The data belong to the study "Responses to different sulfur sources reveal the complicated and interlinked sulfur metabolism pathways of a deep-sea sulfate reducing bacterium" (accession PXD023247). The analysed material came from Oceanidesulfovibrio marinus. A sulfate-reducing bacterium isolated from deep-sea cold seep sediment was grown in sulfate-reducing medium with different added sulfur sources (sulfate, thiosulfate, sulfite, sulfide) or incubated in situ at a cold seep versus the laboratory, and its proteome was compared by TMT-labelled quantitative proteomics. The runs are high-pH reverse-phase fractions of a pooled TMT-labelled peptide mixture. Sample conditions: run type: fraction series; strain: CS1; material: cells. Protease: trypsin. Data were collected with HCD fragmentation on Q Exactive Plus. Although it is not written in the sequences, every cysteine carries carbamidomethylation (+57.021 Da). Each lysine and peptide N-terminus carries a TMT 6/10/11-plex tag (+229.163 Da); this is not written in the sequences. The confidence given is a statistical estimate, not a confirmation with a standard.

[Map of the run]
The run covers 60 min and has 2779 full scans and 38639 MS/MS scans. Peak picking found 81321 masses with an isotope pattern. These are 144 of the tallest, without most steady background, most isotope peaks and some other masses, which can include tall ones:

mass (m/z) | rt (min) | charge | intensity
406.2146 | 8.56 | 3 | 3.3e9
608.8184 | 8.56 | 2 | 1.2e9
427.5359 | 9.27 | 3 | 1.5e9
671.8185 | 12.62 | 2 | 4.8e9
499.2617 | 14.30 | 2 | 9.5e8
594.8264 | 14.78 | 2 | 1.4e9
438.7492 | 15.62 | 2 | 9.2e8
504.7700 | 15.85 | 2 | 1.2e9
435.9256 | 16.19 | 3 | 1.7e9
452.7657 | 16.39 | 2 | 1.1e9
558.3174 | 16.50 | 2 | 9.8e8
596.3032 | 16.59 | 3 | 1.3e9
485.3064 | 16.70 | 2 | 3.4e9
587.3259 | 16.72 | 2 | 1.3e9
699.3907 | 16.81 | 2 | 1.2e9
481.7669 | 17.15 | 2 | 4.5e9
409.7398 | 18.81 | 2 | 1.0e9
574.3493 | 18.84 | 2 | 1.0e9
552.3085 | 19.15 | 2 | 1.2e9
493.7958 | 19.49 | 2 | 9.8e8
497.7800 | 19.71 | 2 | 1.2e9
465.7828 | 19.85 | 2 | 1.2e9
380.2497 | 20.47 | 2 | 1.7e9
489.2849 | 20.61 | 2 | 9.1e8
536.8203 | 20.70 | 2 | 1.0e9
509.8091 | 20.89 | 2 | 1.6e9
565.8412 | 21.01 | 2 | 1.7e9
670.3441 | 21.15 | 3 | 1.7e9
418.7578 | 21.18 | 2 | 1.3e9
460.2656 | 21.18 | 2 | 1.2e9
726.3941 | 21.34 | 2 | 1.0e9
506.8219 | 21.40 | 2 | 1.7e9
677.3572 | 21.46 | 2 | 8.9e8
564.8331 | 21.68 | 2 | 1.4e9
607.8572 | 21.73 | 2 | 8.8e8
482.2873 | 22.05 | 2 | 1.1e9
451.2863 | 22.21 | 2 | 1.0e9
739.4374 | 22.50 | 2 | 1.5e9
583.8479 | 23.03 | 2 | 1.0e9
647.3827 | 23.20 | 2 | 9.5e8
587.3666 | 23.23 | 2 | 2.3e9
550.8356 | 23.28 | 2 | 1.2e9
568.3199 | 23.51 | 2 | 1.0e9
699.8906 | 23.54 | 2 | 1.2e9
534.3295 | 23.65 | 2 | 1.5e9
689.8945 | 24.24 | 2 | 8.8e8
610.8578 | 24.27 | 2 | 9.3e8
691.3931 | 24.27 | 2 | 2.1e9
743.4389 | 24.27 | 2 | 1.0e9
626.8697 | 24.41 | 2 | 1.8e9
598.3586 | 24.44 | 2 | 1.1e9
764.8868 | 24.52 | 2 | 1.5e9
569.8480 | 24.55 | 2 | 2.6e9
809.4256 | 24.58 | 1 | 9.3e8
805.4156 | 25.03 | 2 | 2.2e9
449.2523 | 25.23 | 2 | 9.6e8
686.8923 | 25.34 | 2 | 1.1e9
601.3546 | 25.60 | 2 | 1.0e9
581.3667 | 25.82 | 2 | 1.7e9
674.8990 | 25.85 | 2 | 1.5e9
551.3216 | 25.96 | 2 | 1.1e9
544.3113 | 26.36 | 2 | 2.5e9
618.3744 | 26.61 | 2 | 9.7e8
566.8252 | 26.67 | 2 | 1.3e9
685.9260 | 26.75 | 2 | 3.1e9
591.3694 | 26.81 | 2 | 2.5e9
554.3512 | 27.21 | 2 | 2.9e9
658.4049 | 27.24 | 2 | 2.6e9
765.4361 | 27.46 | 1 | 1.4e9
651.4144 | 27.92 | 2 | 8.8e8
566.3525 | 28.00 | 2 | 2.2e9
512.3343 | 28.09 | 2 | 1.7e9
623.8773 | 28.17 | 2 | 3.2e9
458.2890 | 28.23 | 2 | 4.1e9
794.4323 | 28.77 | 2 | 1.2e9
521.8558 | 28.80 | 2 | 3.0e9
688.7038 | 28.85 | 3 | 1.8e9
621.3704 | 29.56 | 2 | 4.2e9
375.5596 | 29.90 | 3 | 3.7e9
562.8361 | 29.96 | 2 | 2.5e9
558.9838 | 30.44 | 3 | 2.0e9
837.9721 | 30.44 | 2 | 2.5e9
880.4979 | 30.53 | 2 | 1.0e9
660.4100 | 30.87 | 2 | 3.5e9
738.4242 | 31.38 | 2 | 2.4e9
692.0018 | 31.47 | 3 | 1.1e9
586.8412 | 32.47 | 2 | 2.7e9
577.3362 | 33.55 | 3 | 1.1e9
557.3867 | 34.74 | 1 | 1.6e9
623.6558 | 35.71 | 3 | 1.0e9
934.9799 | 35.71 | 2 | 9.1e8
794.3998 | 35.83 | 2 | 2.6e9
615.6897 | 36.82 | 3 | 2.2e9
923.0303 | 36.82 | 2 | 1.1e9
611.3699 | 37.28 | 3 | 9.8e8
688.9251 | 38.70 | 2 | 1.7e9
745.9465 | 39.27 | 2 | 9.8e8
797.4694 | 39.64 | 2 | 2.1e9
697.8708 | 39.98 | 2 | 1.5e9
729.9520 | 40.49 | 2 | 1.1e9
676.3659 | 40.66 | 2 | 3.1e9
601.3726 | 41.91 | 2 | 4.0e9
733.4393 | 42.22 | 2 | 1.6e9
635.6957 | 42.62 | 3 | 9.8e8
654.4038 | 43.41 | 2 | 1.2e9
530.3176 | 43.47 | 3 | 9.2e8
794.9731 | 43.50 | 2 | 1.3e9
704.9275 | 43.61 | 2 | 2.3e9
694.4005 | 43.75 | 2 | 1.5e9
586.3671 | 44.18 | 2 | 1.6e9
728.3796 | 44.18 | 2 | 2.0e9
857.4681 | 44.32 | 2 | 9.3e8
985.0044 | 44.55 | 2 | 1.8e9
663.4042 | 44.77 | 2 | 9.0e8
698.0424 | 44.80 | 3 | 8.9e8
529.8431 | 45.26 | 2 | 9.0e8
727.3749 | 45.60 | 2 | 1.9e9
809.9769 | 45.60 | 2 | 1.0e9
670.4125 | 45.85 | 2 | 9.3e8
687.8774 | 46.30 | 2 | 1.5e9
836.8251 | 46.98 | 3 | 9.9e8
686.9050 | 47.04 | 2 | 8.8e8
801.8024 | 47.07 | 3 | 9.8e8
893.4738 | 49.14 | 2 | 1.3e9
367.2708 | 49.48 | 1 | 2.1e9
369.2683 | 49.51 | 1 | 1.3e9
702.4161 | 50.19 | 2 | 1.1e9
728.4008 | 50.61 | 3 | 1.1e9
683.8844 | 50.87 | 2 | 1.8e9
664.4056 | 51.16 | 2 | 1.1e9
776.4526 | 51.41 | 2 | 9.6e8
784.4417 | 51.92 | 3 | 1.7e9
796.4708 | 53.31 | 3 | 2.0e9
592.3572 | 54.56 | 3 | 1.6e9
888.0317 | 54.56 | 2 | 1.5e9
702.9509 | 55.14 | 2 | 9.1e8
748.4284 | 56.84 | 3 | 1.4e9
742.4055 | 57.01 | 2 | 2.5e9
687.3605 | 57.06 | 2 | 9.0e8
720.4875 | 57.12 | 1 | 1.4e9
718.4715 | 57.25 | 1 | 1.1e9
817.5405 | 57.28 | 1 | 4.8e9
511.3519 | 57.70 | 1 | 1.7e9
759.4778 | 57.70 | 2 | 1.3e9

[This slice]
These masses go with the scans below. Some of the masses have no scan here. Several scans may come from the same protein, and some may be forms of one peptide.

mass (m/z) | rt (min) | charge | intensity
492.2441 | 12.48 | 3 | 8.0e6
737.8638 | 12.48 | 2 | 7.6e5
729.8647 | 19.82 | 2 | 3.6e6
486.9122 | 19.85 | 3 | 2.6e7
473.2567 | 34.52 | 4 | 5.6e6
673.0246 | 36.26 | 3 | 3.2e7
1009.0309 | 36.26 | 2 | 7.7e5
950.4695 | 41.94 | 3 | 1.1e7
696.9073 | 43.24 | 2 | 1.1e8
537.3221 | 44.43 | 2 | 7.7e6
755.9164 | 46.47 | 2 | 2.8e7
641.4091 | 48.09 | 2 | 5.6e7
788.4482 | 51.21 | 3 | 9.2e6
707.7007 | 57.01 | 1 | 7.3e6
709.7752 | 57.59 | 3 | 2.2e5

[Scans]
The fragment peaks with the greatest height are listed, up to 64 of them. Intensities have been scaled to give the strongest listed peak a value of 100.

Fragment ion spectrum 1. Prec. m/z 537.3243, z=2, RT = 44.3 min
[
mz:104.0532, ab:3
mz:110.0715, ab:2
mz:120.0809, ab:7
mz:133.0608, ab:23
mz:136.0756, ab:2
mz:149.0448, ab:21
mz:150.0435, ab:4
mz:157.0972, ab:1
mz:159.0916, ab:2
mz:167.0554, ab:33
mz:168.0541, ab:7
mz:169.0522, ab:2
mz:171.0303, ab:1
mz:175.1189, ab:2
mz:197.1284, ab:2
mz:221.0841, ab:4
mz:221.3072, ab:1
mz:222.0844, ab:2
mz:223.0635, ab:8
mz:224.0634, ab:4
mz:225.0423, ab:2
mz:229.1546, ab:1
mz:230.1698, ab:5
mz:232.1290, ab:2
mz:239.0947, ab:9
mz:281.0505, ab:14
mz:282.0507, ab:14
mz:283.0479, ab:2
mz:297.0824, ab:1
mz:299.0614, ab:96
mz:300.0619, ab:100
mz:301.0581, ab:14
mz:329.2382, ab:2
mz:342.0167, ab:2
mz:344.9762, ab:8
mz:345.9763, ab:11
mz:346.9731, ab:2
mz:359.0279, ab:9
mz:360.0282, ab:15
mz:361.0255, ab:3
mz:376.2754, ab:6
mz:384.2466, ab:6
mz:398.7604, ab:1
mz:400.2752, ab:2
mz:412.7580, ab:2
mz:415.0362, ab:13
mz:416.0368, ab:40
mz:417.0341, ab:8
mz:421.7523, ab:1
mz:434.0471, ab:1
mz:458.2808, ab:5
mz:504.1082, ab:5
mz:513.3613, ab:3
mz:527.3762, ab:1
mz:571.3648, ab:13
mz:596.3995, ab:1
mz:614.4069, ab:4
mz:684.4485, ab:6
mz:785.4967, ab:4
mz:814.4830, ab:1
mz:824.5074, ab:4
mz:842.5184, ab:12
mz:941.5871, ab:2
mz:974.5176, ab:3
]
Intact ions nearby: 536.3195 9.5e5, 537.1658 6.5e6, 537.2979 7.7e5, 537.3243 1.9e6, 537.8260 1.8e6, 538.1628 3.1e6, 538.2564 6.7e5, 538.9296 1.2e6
Fragment matches:
133.0608 y1
230.1698 intact tag
232.1290 y2
329.2382 b1
458.2808 b2
571.3648 b3
684.4485 b4
785.4967 b5
824.5074 b6-18
842.5184 b6
941.5871 b7
Proposed sequence: VELLTGVN [85%]

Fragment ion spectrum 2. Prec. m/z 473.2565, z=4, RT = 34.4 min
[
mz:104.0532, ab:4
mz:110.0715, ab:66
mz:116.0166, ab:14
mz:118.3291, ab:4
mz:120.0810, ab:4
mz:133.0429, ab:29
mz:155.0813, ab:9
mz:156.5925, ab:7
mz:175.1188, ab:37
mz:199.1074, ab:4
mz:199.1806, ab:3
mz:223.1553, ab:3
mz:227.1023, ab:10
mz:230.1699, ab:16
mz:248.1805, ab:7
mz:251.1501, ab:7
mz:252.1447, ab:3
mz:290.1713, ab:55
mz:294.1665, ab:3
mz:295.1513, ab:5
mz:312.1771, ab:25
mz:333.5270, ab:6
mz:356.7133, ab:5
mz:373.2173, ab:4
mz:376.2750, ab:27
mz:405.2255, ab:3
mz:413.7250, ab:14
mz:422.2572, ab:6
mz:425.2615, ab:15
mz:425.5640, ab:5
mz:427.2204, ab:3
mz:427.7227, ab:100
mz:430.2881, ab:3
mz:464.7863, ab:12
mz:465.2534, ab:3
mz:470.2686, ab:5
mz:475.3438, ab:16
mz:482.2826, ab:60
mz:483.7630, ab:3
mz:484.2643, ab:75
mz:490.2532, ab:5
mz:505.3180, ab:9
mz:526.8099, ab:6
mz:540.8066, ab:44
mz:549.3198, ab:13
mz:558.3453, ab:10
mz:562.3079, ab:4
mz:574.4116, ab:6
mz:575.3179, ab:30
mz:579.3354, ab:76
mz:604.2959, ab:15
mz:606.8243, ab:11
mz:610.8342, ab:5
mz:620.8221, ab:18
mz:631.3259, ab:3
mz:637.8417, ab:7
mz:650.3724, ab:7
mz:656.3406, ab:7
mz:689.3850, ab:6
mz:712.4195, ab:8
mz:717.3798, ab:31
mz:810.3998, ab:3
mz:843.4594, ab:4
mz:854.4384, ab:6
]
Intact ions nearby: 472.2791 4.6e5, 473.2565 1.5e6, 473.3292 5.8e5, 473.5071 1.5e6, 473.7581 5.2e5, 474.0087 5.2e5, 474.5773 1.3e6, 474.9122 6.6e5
Fragment matches:
104.0532 imm. M
110.0715 imm. H
133.0429 imm. C(cam)
155.0813 int(PG)
156.5925 y2^2+
175.1188 y1
223.1553 int(IH-28)
230.1699 intact tag
251.1501 int(IH)
290.1713 y5^2+
294.1665 y2-18
295.1513 y2-17
312.1771 y2
405.2255 int(PGLH)
425.2615 y3
427.7227 b5^2+
465.2534 y4-17
482.2826 y4
484.2643 b6^2+
490.2532 b2
540.8066 b7^2+
562.3079 y5-17
579.3354 y5
604.2959 b3
620.8221 b8^2+
650.3724 y6
656.3406 b9^2+
689.3850 a4
717.3798 b4
810.3998 y7
854.4384 b5
Proposed sequence: MENIHLLCAPGLHR [99%]

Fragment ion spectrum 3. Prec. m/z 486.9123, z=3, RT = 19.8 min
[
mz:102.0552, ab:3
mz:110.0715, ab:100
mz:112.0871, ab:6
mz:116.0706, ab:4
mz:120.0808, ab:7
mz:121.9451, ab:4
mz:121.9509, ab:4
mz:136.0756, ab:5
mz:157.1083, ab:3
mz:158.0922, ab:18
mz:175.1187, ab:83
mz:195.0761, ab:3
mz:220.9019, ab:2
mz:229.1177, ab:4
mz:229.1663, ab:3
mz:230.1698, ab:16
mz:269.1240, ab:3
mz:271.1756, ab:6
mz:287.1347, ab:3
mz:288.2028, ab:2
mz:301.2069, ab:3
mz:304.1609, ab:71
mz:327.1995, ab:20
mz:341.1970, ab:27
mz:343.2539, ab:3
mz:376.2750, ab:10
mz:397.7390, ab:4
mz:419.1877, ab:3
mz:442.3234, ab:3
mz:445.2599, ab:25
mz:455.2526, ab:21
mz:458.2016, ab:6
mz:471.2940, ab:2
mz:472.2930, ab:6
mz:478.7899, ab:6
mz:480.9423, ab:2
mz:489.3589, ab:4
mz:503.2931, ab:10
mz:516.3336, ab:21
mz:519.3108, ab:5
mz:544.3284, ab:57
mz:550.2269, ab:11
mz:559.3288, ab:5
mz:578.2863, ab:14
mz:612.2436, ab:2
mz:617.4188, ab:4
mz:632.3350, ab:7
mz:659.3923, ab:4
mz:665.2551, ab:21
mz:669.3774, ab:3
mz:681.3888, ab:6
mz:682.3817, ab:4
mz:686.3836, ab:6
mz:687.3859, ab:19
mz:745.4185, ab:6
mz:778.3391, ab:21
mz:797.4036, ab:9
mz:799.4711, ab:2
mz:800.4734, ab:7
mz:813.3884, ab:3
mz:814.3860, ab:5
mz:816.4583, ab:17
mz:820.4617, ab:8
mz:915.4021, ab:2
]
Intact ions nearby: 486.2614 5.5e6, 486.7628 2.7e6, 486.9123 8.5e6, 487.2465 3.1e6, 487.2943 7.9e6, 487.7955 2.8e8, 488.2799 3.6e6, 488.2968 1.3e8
Fragment matches:
102.0552 imm. E
110.0715 imm. H
112.0871 imm. R-17
157.1083 y1-18
158.0922 y1-17
175.1187 y1
229.1177 int(LD)
230.1698 intact tag
287.1347 y2-17
304.1609 y2
341.1970 b4^2+
397.7390 b5^2+
419.1877 y3
445.2599 b2
455.2526 b6^2+
458.2016 y7^2+
516.3336 a3
544.3284 b3
550.2269 y4
578.2863 b8^2+
665.2551 y5
681.3888 b4
778.3391 y6
915.4021 y7
Proposed sequence: TNVHLDMDER [99%]

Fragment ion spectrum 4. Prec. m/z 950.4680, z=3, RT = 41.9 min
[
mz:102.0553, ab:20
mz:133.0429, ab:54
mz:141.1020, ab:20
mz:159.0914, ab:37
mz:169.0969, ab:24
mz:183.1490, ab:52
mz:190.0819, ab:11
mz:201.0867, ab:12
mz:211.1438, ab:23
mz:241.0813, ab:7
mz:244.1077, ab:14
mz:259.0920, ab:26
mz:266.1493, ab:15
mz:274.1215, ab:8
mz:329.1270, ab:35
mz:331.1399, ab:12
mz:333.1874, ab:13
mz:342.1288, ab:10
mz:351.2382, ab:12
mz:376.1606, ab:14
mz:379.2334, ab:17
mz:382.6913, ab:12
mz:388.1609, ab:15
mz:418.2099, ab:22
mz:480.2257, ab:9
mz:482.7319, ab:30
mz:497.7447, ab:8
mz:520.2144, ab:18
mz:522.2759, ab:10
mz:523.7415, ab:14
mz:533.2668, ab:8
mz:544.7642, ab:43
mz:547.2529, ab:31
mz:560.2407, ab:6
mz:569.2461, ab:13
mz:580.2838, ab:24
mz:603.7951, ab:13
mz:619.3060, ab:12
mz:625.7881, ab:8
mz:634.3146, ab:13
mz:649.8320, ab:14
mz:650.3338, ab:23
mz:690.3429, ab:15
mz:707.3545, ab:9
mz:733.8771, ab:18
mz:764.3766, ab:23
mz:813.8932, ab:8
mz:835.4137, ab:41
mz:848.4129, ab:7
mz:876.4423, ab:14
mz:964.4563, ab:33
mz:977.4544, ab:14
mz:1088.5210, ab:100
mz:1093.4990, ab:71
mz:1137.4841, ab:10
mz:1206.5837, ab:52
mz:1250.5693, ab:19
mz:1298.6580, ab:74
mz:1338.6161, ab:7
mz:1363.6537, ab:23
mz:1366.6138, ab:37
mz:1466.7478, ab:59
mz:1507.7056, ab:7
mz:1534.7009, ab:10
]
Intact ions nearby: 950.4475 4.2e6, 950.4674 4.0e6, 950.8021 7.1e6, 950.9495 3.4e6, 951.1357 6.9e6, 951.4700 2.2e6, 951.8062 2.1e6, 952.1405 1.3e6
Fragment matches: no ion series assigned
Proposed sequence: no peptide assigned

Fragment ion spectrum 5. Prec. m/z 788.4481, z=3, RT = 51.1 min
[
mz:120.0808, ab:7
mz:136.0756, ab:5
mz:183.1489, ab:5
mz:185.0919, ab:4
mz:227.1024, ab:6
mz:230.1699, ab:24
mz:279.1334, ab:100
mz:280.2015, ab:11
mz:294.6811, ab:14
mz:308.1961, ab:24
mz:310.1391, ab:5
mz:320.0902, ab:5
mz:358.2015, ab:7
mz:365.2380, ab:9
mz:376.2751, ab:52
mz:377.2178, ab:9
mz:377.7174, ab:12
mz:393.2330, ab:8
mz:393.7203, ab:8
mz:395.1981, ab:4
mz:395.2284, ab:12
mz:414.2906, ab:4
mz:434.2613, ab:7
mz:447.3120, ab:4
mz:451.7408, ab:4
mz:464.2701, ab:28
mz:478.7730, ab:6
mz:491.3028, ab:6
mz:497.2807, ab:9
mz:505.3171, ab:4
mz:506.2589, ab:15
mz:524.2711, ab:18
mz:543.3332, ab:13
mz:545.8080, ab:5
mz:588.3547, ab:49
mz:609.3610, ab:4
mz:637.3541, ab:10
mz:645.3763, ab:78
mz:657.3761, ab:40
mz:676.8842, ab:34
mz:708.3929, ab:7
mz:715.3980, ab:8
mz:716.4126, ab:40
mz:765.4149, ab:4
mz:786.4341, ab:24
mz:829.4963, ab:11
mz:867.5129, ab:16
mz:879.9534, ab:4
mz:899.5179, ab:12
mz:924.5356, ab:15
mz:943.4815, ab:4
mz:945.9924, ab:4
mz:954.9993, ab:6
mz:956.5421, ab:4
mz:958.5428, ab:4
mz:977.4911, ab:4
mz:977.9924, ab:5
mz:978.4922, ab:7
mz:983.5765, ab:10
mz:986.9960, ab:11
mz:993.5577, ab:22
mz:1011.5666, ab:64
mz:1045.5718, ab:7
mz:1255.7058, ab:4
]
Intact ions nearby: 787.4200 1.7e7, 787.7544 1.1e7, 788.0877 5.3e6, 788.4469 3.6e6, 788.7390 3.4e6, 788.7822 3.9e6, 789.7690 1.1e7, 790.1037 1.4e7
Fragment matches:
185.0919 int(SP)
230.1699 intact tag
294.6811 y3^2+
308.1961 int(PPL)
376.2751 y1
395.2284 int(SPPL)
414.2906 b2
491.3028 y2
524.2711 int(PPLSE)
543.3332 b3
588.3547 y3
637.3541 int(PPLSEL)
645.3763 y4
657.3761 b4
676.8842 y11^2+
716.4126 y5
829.4963 y6
867.5129 b6
924.5356 b7
958.5428 y7
983.5765 a8
993.5577 b8-18
1011.5666 b8
1045.5718 y8
1255.7058 y10
Proposed sequence: ALENPLGSPPLSELAGPDK [99%]

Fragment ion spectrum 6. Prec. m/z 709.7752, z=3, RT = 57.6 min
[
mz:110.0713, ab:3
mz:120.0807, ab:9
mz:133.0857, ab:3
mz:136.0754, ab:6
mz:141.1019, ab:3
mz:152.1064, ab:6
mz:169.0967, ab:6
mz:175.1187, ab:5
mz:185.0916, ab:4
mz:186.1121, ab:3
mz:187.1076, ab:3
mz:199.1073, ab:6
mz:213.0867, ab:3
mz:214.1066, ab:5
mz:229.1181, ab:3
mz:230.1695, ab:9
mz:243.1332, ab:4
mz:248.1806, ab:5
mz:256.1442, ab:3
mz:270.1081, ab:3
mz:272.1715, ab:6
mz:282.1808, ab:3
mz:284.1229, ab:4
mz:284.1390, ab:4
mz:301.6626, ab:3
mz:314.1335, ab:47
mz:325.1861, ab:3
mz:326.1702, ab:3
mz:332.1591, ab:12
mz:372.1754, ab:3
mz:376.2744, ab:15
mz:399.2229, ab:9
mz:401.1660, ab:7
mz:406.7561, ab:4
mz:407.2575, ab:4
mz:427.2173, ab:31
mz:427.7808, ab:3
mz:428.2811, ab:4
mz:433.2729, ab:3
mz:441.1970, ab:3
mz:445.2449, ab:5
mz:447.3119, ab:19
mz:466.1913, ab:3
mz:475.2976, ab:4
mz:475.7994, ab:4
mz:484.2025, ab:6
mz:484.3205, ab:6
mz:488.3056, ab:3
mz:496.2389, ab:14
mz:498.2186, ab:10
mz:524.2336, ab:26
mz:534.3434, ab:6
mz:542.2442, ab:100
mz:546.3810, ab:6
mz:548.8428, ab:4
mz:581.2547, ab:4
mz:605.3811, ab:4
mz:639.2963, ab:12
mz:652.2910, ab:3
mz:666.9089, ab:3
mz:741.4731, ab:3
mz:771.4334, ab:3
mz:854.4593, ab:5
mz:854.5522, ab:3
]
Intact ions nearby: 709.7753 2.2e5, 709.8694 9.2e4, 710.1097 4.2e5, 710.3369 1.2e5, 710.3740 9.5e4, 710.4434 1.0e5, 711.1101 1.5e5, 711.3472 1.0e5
Fragment matches:
230.1695 intact tag
376.2744 y1
534.3434 y3
605.3811 y4
741.4731 b5
854.5522 b6
Proposed sequence: TSIPIILEELLAAGTK [75%]

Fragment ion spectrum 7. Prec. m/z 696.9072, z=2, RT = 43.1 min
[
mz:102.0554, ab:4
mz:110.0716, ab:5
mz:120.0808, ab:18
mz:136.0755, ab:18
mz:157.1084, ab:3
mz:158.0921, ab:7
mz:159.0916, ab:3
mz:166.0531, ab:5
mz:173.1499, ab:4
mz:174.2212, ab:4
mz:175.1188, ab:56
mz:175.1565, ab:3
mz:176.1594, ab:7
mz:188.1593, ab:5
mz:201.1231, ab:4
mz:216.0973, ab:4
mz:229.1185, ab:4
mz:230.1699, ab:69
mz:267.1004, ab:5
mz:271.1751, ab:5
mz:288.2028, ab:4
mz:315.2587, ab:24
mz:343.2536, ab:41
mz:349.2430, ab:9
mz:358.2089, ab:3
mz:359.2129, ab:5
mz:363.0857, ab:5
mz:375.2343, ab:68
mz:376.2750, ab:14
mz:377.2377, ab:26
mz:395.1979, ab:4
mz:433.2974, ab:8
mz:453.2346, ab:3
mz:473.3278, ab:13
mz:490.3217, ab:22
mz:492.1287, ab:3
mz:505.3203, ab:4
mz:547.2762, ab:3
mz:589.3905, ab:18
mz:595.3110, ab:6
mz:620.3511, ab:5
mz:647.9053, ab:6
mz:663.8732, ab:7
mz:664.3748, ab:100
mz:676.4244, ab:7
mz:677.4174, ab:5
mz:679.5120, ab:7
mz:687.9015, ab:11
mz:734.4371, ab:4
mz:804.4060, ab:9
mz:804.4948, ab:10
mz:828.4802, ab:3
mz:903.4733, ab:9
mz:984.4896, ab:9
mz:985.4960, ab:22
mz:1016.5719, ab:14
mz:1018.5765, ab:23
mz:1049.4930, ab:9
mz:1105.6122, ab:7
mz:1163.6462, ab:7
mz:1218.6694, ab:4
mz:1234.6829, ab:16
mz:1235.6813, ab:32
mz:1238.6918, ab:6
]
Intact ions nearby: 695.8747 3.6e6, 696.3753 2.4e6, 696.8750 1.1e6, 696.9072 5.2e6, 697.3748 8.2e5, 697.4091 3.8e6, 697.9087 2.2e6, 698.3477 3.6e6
Fragment matches:
120.0808 imm. F
157.1084 y1-18
158.0921 y1-17
175.1188 y1
230.1699 intact tag
271.1751 y2-17
288.2028 y2
349.2430 a1
358.2089 y3-17
375.2343 y3
377.2377 b1
490.3217 b2
589.3905 b3
676.4244 b4
687.9015 prec-18^2+
1016.5719 y9
1018.5765 b7
1105.6122 b8
Proposed sequence: FLVSQVDSLR [99%]

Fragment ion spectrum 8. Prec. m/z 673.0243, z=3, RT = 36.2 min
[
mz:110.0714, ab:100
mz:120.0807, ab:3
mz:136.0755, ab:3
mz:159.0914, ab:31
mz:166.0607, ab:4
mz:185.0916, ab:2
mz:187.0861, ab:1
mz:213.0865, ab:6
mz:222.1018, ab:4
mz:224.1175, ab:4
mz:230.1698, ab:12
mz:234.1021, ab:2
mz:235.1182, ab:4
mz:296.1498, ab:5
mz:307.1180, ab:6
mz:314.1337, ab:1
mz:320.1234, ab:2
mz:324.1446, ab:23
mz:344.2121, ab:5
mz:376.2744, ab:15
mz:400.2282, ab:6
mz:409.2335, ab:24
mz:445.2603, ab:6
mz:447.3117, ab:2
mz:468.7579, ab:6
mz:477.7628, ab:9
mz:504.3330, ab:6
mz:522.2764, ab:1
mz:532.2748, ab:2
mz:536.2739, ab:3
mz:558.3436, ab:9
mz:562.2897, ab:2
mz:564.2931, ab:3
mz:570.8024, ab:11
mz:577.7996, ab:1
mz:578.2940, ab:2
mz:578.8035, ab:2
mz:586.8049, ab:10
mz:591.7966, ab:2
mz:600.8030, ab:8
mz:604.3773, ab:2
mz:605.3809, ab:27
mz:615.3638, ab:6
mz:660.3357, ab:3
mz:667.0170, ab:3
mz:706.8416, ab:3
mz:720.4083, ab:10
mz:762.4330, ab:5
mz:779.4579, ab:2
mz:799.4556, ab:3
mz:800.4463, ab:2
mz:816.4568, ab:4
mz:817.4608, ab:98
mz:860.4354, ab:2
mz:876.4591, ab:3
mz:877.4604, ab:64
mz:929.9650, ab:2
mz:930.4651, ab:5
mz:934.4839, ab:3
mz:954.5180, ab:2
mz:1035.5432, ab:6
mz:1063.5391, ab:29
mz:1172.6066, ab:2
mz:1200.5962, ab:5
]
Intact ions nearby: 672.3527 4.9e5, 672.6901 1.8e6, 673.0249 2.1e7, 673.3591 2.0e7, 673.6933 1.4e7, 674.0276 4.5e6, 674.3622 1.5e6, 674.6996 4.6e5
Fragment matches:
110.0714 imm. H
120.0807 imm. F
159.0914 imm. W
185.0916 int(PD-28)
213.0865 int(PD)
230.1698 intact tag
235.1182 int(HP)
296.1498 int(WH-28)
314.1337 int(PDT)
320.1234 int(GFD)
324.1446 int(WH)
344.2121 b1
376.2744 y1
400.2282 y5-18^2+
409.2335 y5^2+
445.2603 b2
468.7579 y6-18^2+
477.7628 y6^2+
504.3330 y2
558.3436 b3
562.2897 y7-17^2+
570.8024 y7^2+
591.7966 b8-18^2+
600.8030 b8^2+
605.3809 y3
615.3638 b4
667.0170 prec-18^3+
706.8416 b10^2+
720.4083 y4
762.4330 b5
799.4556 y5-18
817.4608 y5
860.4354 b6-17
877.4604 b6
954.5180 y6
1035.5432 a7
1063.5391 b7
1172.6066 a8
1200.5962 b8
Proposed sequence: NTIGFDWHPDTQK [99%]

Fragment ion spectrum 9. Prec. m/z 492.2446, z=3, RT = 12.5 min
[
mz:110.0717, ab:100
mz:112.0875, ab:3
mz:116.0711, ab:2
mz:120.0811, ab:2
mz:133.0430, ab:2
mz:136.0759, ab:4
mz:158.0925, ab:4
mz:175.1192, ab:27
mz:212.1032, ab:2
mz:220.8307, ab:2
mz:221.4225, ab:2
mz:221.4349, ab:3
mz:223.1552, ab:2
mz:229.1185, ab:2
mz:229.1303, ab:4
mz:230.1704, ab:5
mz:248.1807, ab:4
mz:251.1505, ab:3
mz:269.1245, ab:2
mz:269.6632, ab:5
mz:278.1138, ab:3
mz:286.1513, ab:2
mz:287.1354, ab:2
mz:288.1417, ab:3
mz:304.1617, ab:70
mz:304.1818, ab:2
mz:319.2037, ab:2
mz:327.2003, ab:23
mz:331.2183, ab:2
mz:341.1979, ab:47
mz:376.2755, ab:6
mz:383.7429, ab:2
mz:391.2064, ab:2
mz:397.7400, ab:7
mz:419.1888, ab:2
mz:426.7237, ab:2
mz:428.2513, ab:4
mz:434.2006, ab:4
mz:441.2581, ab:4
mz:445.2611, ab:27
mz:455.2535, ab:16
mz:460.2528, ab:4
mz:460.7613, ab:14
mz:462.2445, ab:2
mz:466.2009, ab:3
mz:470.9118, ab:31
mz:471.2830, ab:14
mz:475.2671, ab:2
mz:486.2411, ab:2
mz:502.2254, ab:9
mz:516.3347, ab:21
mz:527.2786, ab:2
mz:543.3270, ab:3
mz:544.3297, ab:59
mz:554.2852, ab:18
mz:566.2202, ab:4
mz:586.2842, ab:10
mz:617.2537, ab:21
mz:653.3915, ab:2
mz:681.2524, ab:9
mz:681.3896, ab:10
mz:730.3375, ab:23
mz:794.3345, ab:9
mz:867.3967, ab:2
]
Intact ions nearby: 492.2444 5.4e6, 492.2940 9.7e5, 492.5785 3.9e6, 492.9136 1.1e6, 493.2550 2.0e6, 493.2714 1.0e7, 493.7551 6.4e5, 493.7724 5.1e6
Compared with scan 3, the neutral mass is about 16.00 Da heavier. The peaks in common include that scan's b3, b4, b4^2+, b5^2+, b6^2+, y1, y2 and y3. Shifted by that mass, divided by the ion's charge: scan 3's b8^2+ to 586.2842, y4 to 566.2202, y5 to 681.2524, y6 to 794.3345, y7^2+ to 466.2009.
Fragment matches:
110.0717 imm. H
112.0875 imm. R-17
158.0925 y1-17
175.1192 y1
223.1552 int(HL-28)
229.1185 int(LD)
230.1704 intact tag
251.1505 int(HL)
286.1513 y2-18
287.1354 y2-17
304.1617 y2
331.2183 b1
341.1979 b4^2+
397.7400 b5^2+
419.1888 y3
434.2006 y7-64^2+
445.2611 b2
455.2535 b6^2+
466.2009 y7^2+
470.9118 prec-64^3+
486.2411 prec-18^3+
502.2254 y4-64
516.3347 a3
544.3297 b3
566.2202 y4
586.2842 b8^2+
617.2537 y5-64
653.3915 a4
681.2524 y5
681.3896 b4
730.3375 y6-64
794.3345 y6
867.3967 y7-64
Proposed sequence: TNVHLDM[+15.9949]DER [99%]

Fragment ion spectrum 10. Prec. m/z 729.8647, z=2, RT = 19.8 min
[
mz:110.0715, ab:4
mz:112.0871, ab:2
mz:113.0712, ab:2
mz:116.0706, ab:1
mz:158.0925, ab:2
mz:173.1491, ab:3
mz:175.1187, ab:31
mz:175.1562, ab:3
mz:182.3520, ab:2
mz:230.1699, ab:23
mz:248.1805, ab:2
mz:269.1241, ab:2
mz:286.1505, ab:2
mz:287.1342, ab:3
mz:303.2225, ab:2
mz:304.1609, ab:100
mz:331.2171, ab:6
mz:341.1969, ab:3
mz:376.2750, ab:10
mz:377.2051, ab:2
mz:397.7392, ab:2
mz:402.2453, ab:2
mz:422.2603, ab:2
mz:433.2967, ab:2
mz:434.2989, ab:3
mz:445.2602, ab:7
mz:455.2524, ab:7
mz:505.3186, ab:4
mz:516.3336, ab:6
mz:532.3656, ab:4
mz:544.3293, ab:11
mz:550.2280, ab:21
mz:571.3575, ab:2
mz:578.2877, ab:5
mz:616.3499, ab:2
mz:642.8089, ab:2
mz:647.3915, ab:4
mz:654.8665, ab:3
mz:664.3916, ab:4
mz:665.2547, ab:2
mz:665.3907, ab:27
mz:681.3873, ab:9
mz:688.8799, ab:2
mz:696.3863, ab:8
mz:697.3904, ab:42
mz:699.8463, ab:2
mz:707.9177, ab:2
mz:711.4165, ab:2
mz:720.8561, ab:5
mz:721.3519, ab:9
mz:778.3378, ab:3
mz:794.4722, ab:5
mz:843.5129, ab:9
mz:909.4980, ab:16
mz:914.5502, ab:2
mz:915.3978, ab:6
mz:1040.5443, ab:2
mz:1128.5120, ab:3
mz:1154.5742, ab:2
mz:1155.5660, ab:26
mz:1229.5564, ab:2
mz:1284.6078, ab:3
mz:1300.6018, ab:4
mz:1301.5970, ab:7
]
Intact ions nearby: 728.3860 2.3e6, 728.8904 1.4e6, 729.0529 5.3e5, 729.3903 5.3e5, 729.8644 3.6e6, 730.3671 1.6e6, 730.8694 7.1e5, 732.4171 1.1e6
The same neutral mass as scan 3, in a different charge state and at about the same time. Recurring here: that scan's b6^2+, b8^2+, y1, y2, y4, y5, y6 and y7.
Fragment matches:
110.0715 imm. H
112.0871 imm. R-17
158.0925 y1-17
175.1187 y1
230.1699 intact tag
286.1505 y2-18
287.1342 y2-17
303.2225 a1
304.1609 y2
331.2171 b1
397.7392 b5^2+
445.2602 b2
455.2524 b6^2+
516.3336 a3
544.3293 b3
550.2280 y4
578.2877 b8^2+
642.8089 b9^2+
665.2547 y5
681.3873 b4
720.8561 prec-18^2+
721.3519 prec-17^2+
778.3378 y6
794.4722 b5
909.4980 b6
915.3978 y7
1040.5443 b7
1128.5120 y9
1155.5660 b8
1284.6078 b9
Proposed sequence: TNVHLDMDER [99%]

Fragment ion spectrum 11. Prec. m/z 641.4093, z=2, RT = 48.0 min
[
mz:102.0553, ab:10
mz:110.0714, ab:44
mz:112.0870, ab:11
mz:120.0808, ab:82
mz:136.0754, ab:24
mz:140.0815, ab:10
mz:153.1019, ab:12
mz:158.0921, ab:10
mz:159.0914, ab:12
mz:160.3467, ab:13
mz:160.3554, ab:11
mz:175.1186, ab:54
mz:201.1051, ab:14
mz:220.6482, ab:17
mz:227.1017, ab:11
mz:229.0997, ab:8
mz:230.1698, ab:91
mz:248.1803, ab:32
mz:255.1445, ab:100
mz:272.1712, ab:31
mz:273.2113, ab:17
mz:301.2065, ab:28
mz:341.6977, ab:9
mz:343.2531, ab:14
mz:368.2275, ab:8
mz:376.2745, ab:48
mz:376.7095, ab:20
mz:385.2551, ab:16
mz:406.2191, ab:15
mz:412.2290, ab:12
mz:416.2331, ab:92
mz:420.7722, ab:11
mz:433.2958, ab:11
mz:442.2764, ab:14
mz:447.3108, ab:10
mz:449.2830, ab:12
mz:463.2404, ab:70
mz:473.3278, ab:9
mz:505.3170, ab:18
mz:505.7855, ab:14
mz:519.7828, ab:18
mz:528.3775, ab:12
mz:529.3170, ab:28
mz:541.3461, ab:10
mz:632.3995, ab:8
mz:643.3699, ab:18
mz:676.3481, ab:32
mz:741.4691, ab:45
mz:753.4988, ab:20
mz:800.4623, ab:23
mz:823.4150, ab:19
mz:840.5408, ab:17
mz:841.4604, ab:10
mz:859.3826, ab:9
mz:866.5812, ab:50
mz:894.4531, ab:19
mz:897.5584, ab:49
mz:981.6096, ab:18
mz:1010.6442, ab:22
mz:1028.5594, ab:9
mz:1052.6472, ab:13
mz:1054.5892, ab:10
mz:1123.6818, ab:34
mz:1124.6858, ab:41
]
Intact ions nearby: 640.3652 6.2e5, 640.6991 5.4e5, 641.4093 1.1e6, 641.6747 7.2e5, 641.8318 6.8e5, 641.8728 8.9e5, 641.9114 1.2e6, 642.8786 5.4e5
Fragment matches:
112.0870 imm. R-17
158.0921 y1-17
175.1186 y1
230.1698 intact tag
255.1445 y2-17
272.1712 y2
273.2113 a1
301.2065 b1
368.2275 y3-17
385.2551 y3
416.2331 b2
442.2764 y4
529.3170 b3
541.3461 y5
632.3995 prec-18^2+
741.4691 b5
753.4988 y7
840.5408 b6
866.5812 y8
897.5584 b7
981.6096 y9
1010.6442 b8
Proposed sequence: ADILVVGLPR [99%]

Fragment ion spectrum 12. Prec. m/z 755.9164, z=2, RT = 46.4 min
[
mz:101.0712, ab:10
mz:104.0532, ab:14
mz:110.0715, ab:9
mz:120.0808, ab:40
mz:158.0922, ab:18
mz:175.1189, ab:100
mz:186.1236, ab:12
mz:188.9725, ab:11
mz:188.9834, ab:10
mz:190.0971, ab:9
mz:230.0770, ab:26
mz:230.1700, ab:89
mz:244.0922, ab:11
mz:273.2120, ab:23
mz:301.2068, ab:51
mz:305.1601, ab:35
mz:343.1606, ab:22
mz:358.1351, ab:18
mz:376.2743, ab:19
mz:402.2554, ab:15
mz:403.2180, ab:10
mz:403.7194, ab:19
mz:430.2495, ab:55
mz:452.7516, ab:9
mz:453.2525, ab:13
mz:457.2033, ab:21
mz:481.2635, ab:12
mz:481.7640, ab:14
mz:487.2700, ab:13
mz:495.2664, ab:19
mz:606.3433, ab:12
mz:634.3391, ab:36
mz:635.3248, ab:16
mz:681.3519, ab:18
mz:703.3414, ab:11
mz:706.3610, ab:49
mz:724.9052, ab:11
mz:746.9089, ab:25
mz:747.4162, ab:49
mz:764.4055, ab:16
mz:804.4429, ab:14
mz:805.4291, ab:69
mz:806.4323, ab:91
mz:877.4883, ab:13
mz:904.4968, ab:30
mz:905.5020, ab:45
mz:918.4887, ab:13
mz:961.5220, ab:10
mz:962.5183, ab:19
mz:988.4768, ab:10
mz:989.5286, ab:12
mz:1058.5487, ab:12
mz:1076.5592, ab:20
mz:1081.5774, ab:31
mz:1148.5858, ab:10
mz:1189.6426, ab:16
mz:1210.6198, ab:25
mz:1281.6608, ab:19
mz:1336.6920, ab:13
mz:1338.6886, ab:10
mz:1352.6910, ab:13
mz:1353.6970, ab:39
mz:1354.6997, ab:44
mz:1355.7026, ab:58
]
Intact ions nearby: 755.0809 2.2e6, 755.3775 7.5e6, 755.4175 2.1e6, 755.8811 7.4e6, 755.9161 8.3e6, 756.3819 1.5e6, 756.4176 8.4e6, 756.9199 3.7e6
Fragment matches:
120.0808 imm. F
158.0922 y1-17
175.1189 y1
230.1700 intact tag
273.2120 a1
301.2068 b1
305.1601 y2-17
402.2554 a2
430.2495 b2
487.2700 b3
606.3433 a4
634.3391 b4
746.9089 prec-18^2+
747.4162 b5
764.4055 y7
804.4429 b6
877.4883 y8
918.4887 b7
989.5286 b8
1058.5487 b9-18
1076.5592 b9
1081.5774 y10
1189.6426 b10
1210.6198 y11
Proposed sequence: AEGFLGNASLFR [99%]

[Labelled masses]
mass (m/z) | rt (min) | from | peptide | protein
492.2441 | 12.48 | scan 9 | TNVHLDM[+15.9949]DER | DUF2088 domain-containing protein (A0ABX6NCC2)
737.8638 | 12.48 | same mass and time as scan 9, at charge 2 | TNVHLDM[+15.9949]DER | DUF2088 domain-containing protein (A0ABX6NCC2)
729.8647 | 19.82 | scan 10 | TNVHLDMDER | DUF2088 domain-containing protein (A0ABX6NCC2)
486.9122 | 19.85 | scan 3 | TNVHLDMDER | DUF2088 domain-containing protein (A0ABX6NCC2)
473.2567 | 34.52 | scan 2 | MENIHLLCAPGLHR | DUF2088 domain-containing protein (A0ABX6NCC2)
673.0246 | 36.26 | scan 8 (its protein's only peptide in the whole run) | NTIGFDWHPDTQK | Sorbosone dehydrogenase family protein (A0ABX6NDK2) (rests on one peptide)
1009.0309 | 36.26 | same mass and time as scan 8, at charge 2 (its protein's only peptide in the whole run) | NTIGFDWHPDTQK | Sorbosone dehydrogenase family protein (A0ABX6NDK2) (rests on one peptide)
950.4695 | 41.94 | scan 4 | unknown | -
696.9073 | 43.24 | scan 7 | FLVSQVDSLR | Polysaccharide chain length determinant protein, PEP-CTERM locus subfamily (A0ABX6NAU2)
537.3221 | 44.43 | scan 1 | VELLTGVN | Polysaccharide chain length determinant protein, PEP-CTERM locus subfamily (A0ABX6NAU2)
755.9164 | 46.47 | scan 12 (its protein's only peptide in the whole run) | AEGFLGNASLFR | Type II glyceraldehyde-3-phosphate dehydrogenase (A0A6P1ZL63) (rests on one peptide)
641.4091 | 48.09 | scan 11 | ADILVVGLPR | DUF2088 domain-containing protein (A0ABX6NCC2)
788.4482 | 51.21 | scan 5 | ALENPLGSPPLSELAGPDK | DUF2088 domain-containing protein (A0ABX6NCC2)
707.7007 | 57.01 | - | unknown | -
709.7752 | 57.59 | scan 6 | TSIPIILEELLAAGTK (uncertain) | DUF2088 domain-containing protein (A0ABX6NCC2), if the peptide is right

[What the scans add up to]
- Scans 1 and 7: 2 peptides of Polysaccharide chain length determinant protein, PEP-CTERM locus subfamily (E8L03_01685, A0ABX6NAU2). These scans cover residues 86-93 and 196-205 of its 494 residues.
- Scans 2, 3, 5, 9, 10 and 11: 4 peptides of DUF2088 domain-containing protein (E8L03_03240, A0ABX6NCC2). These scans cover residues 47-65, 103-116 and 283-302 of its 477 residues. Scan 6 may belong here too.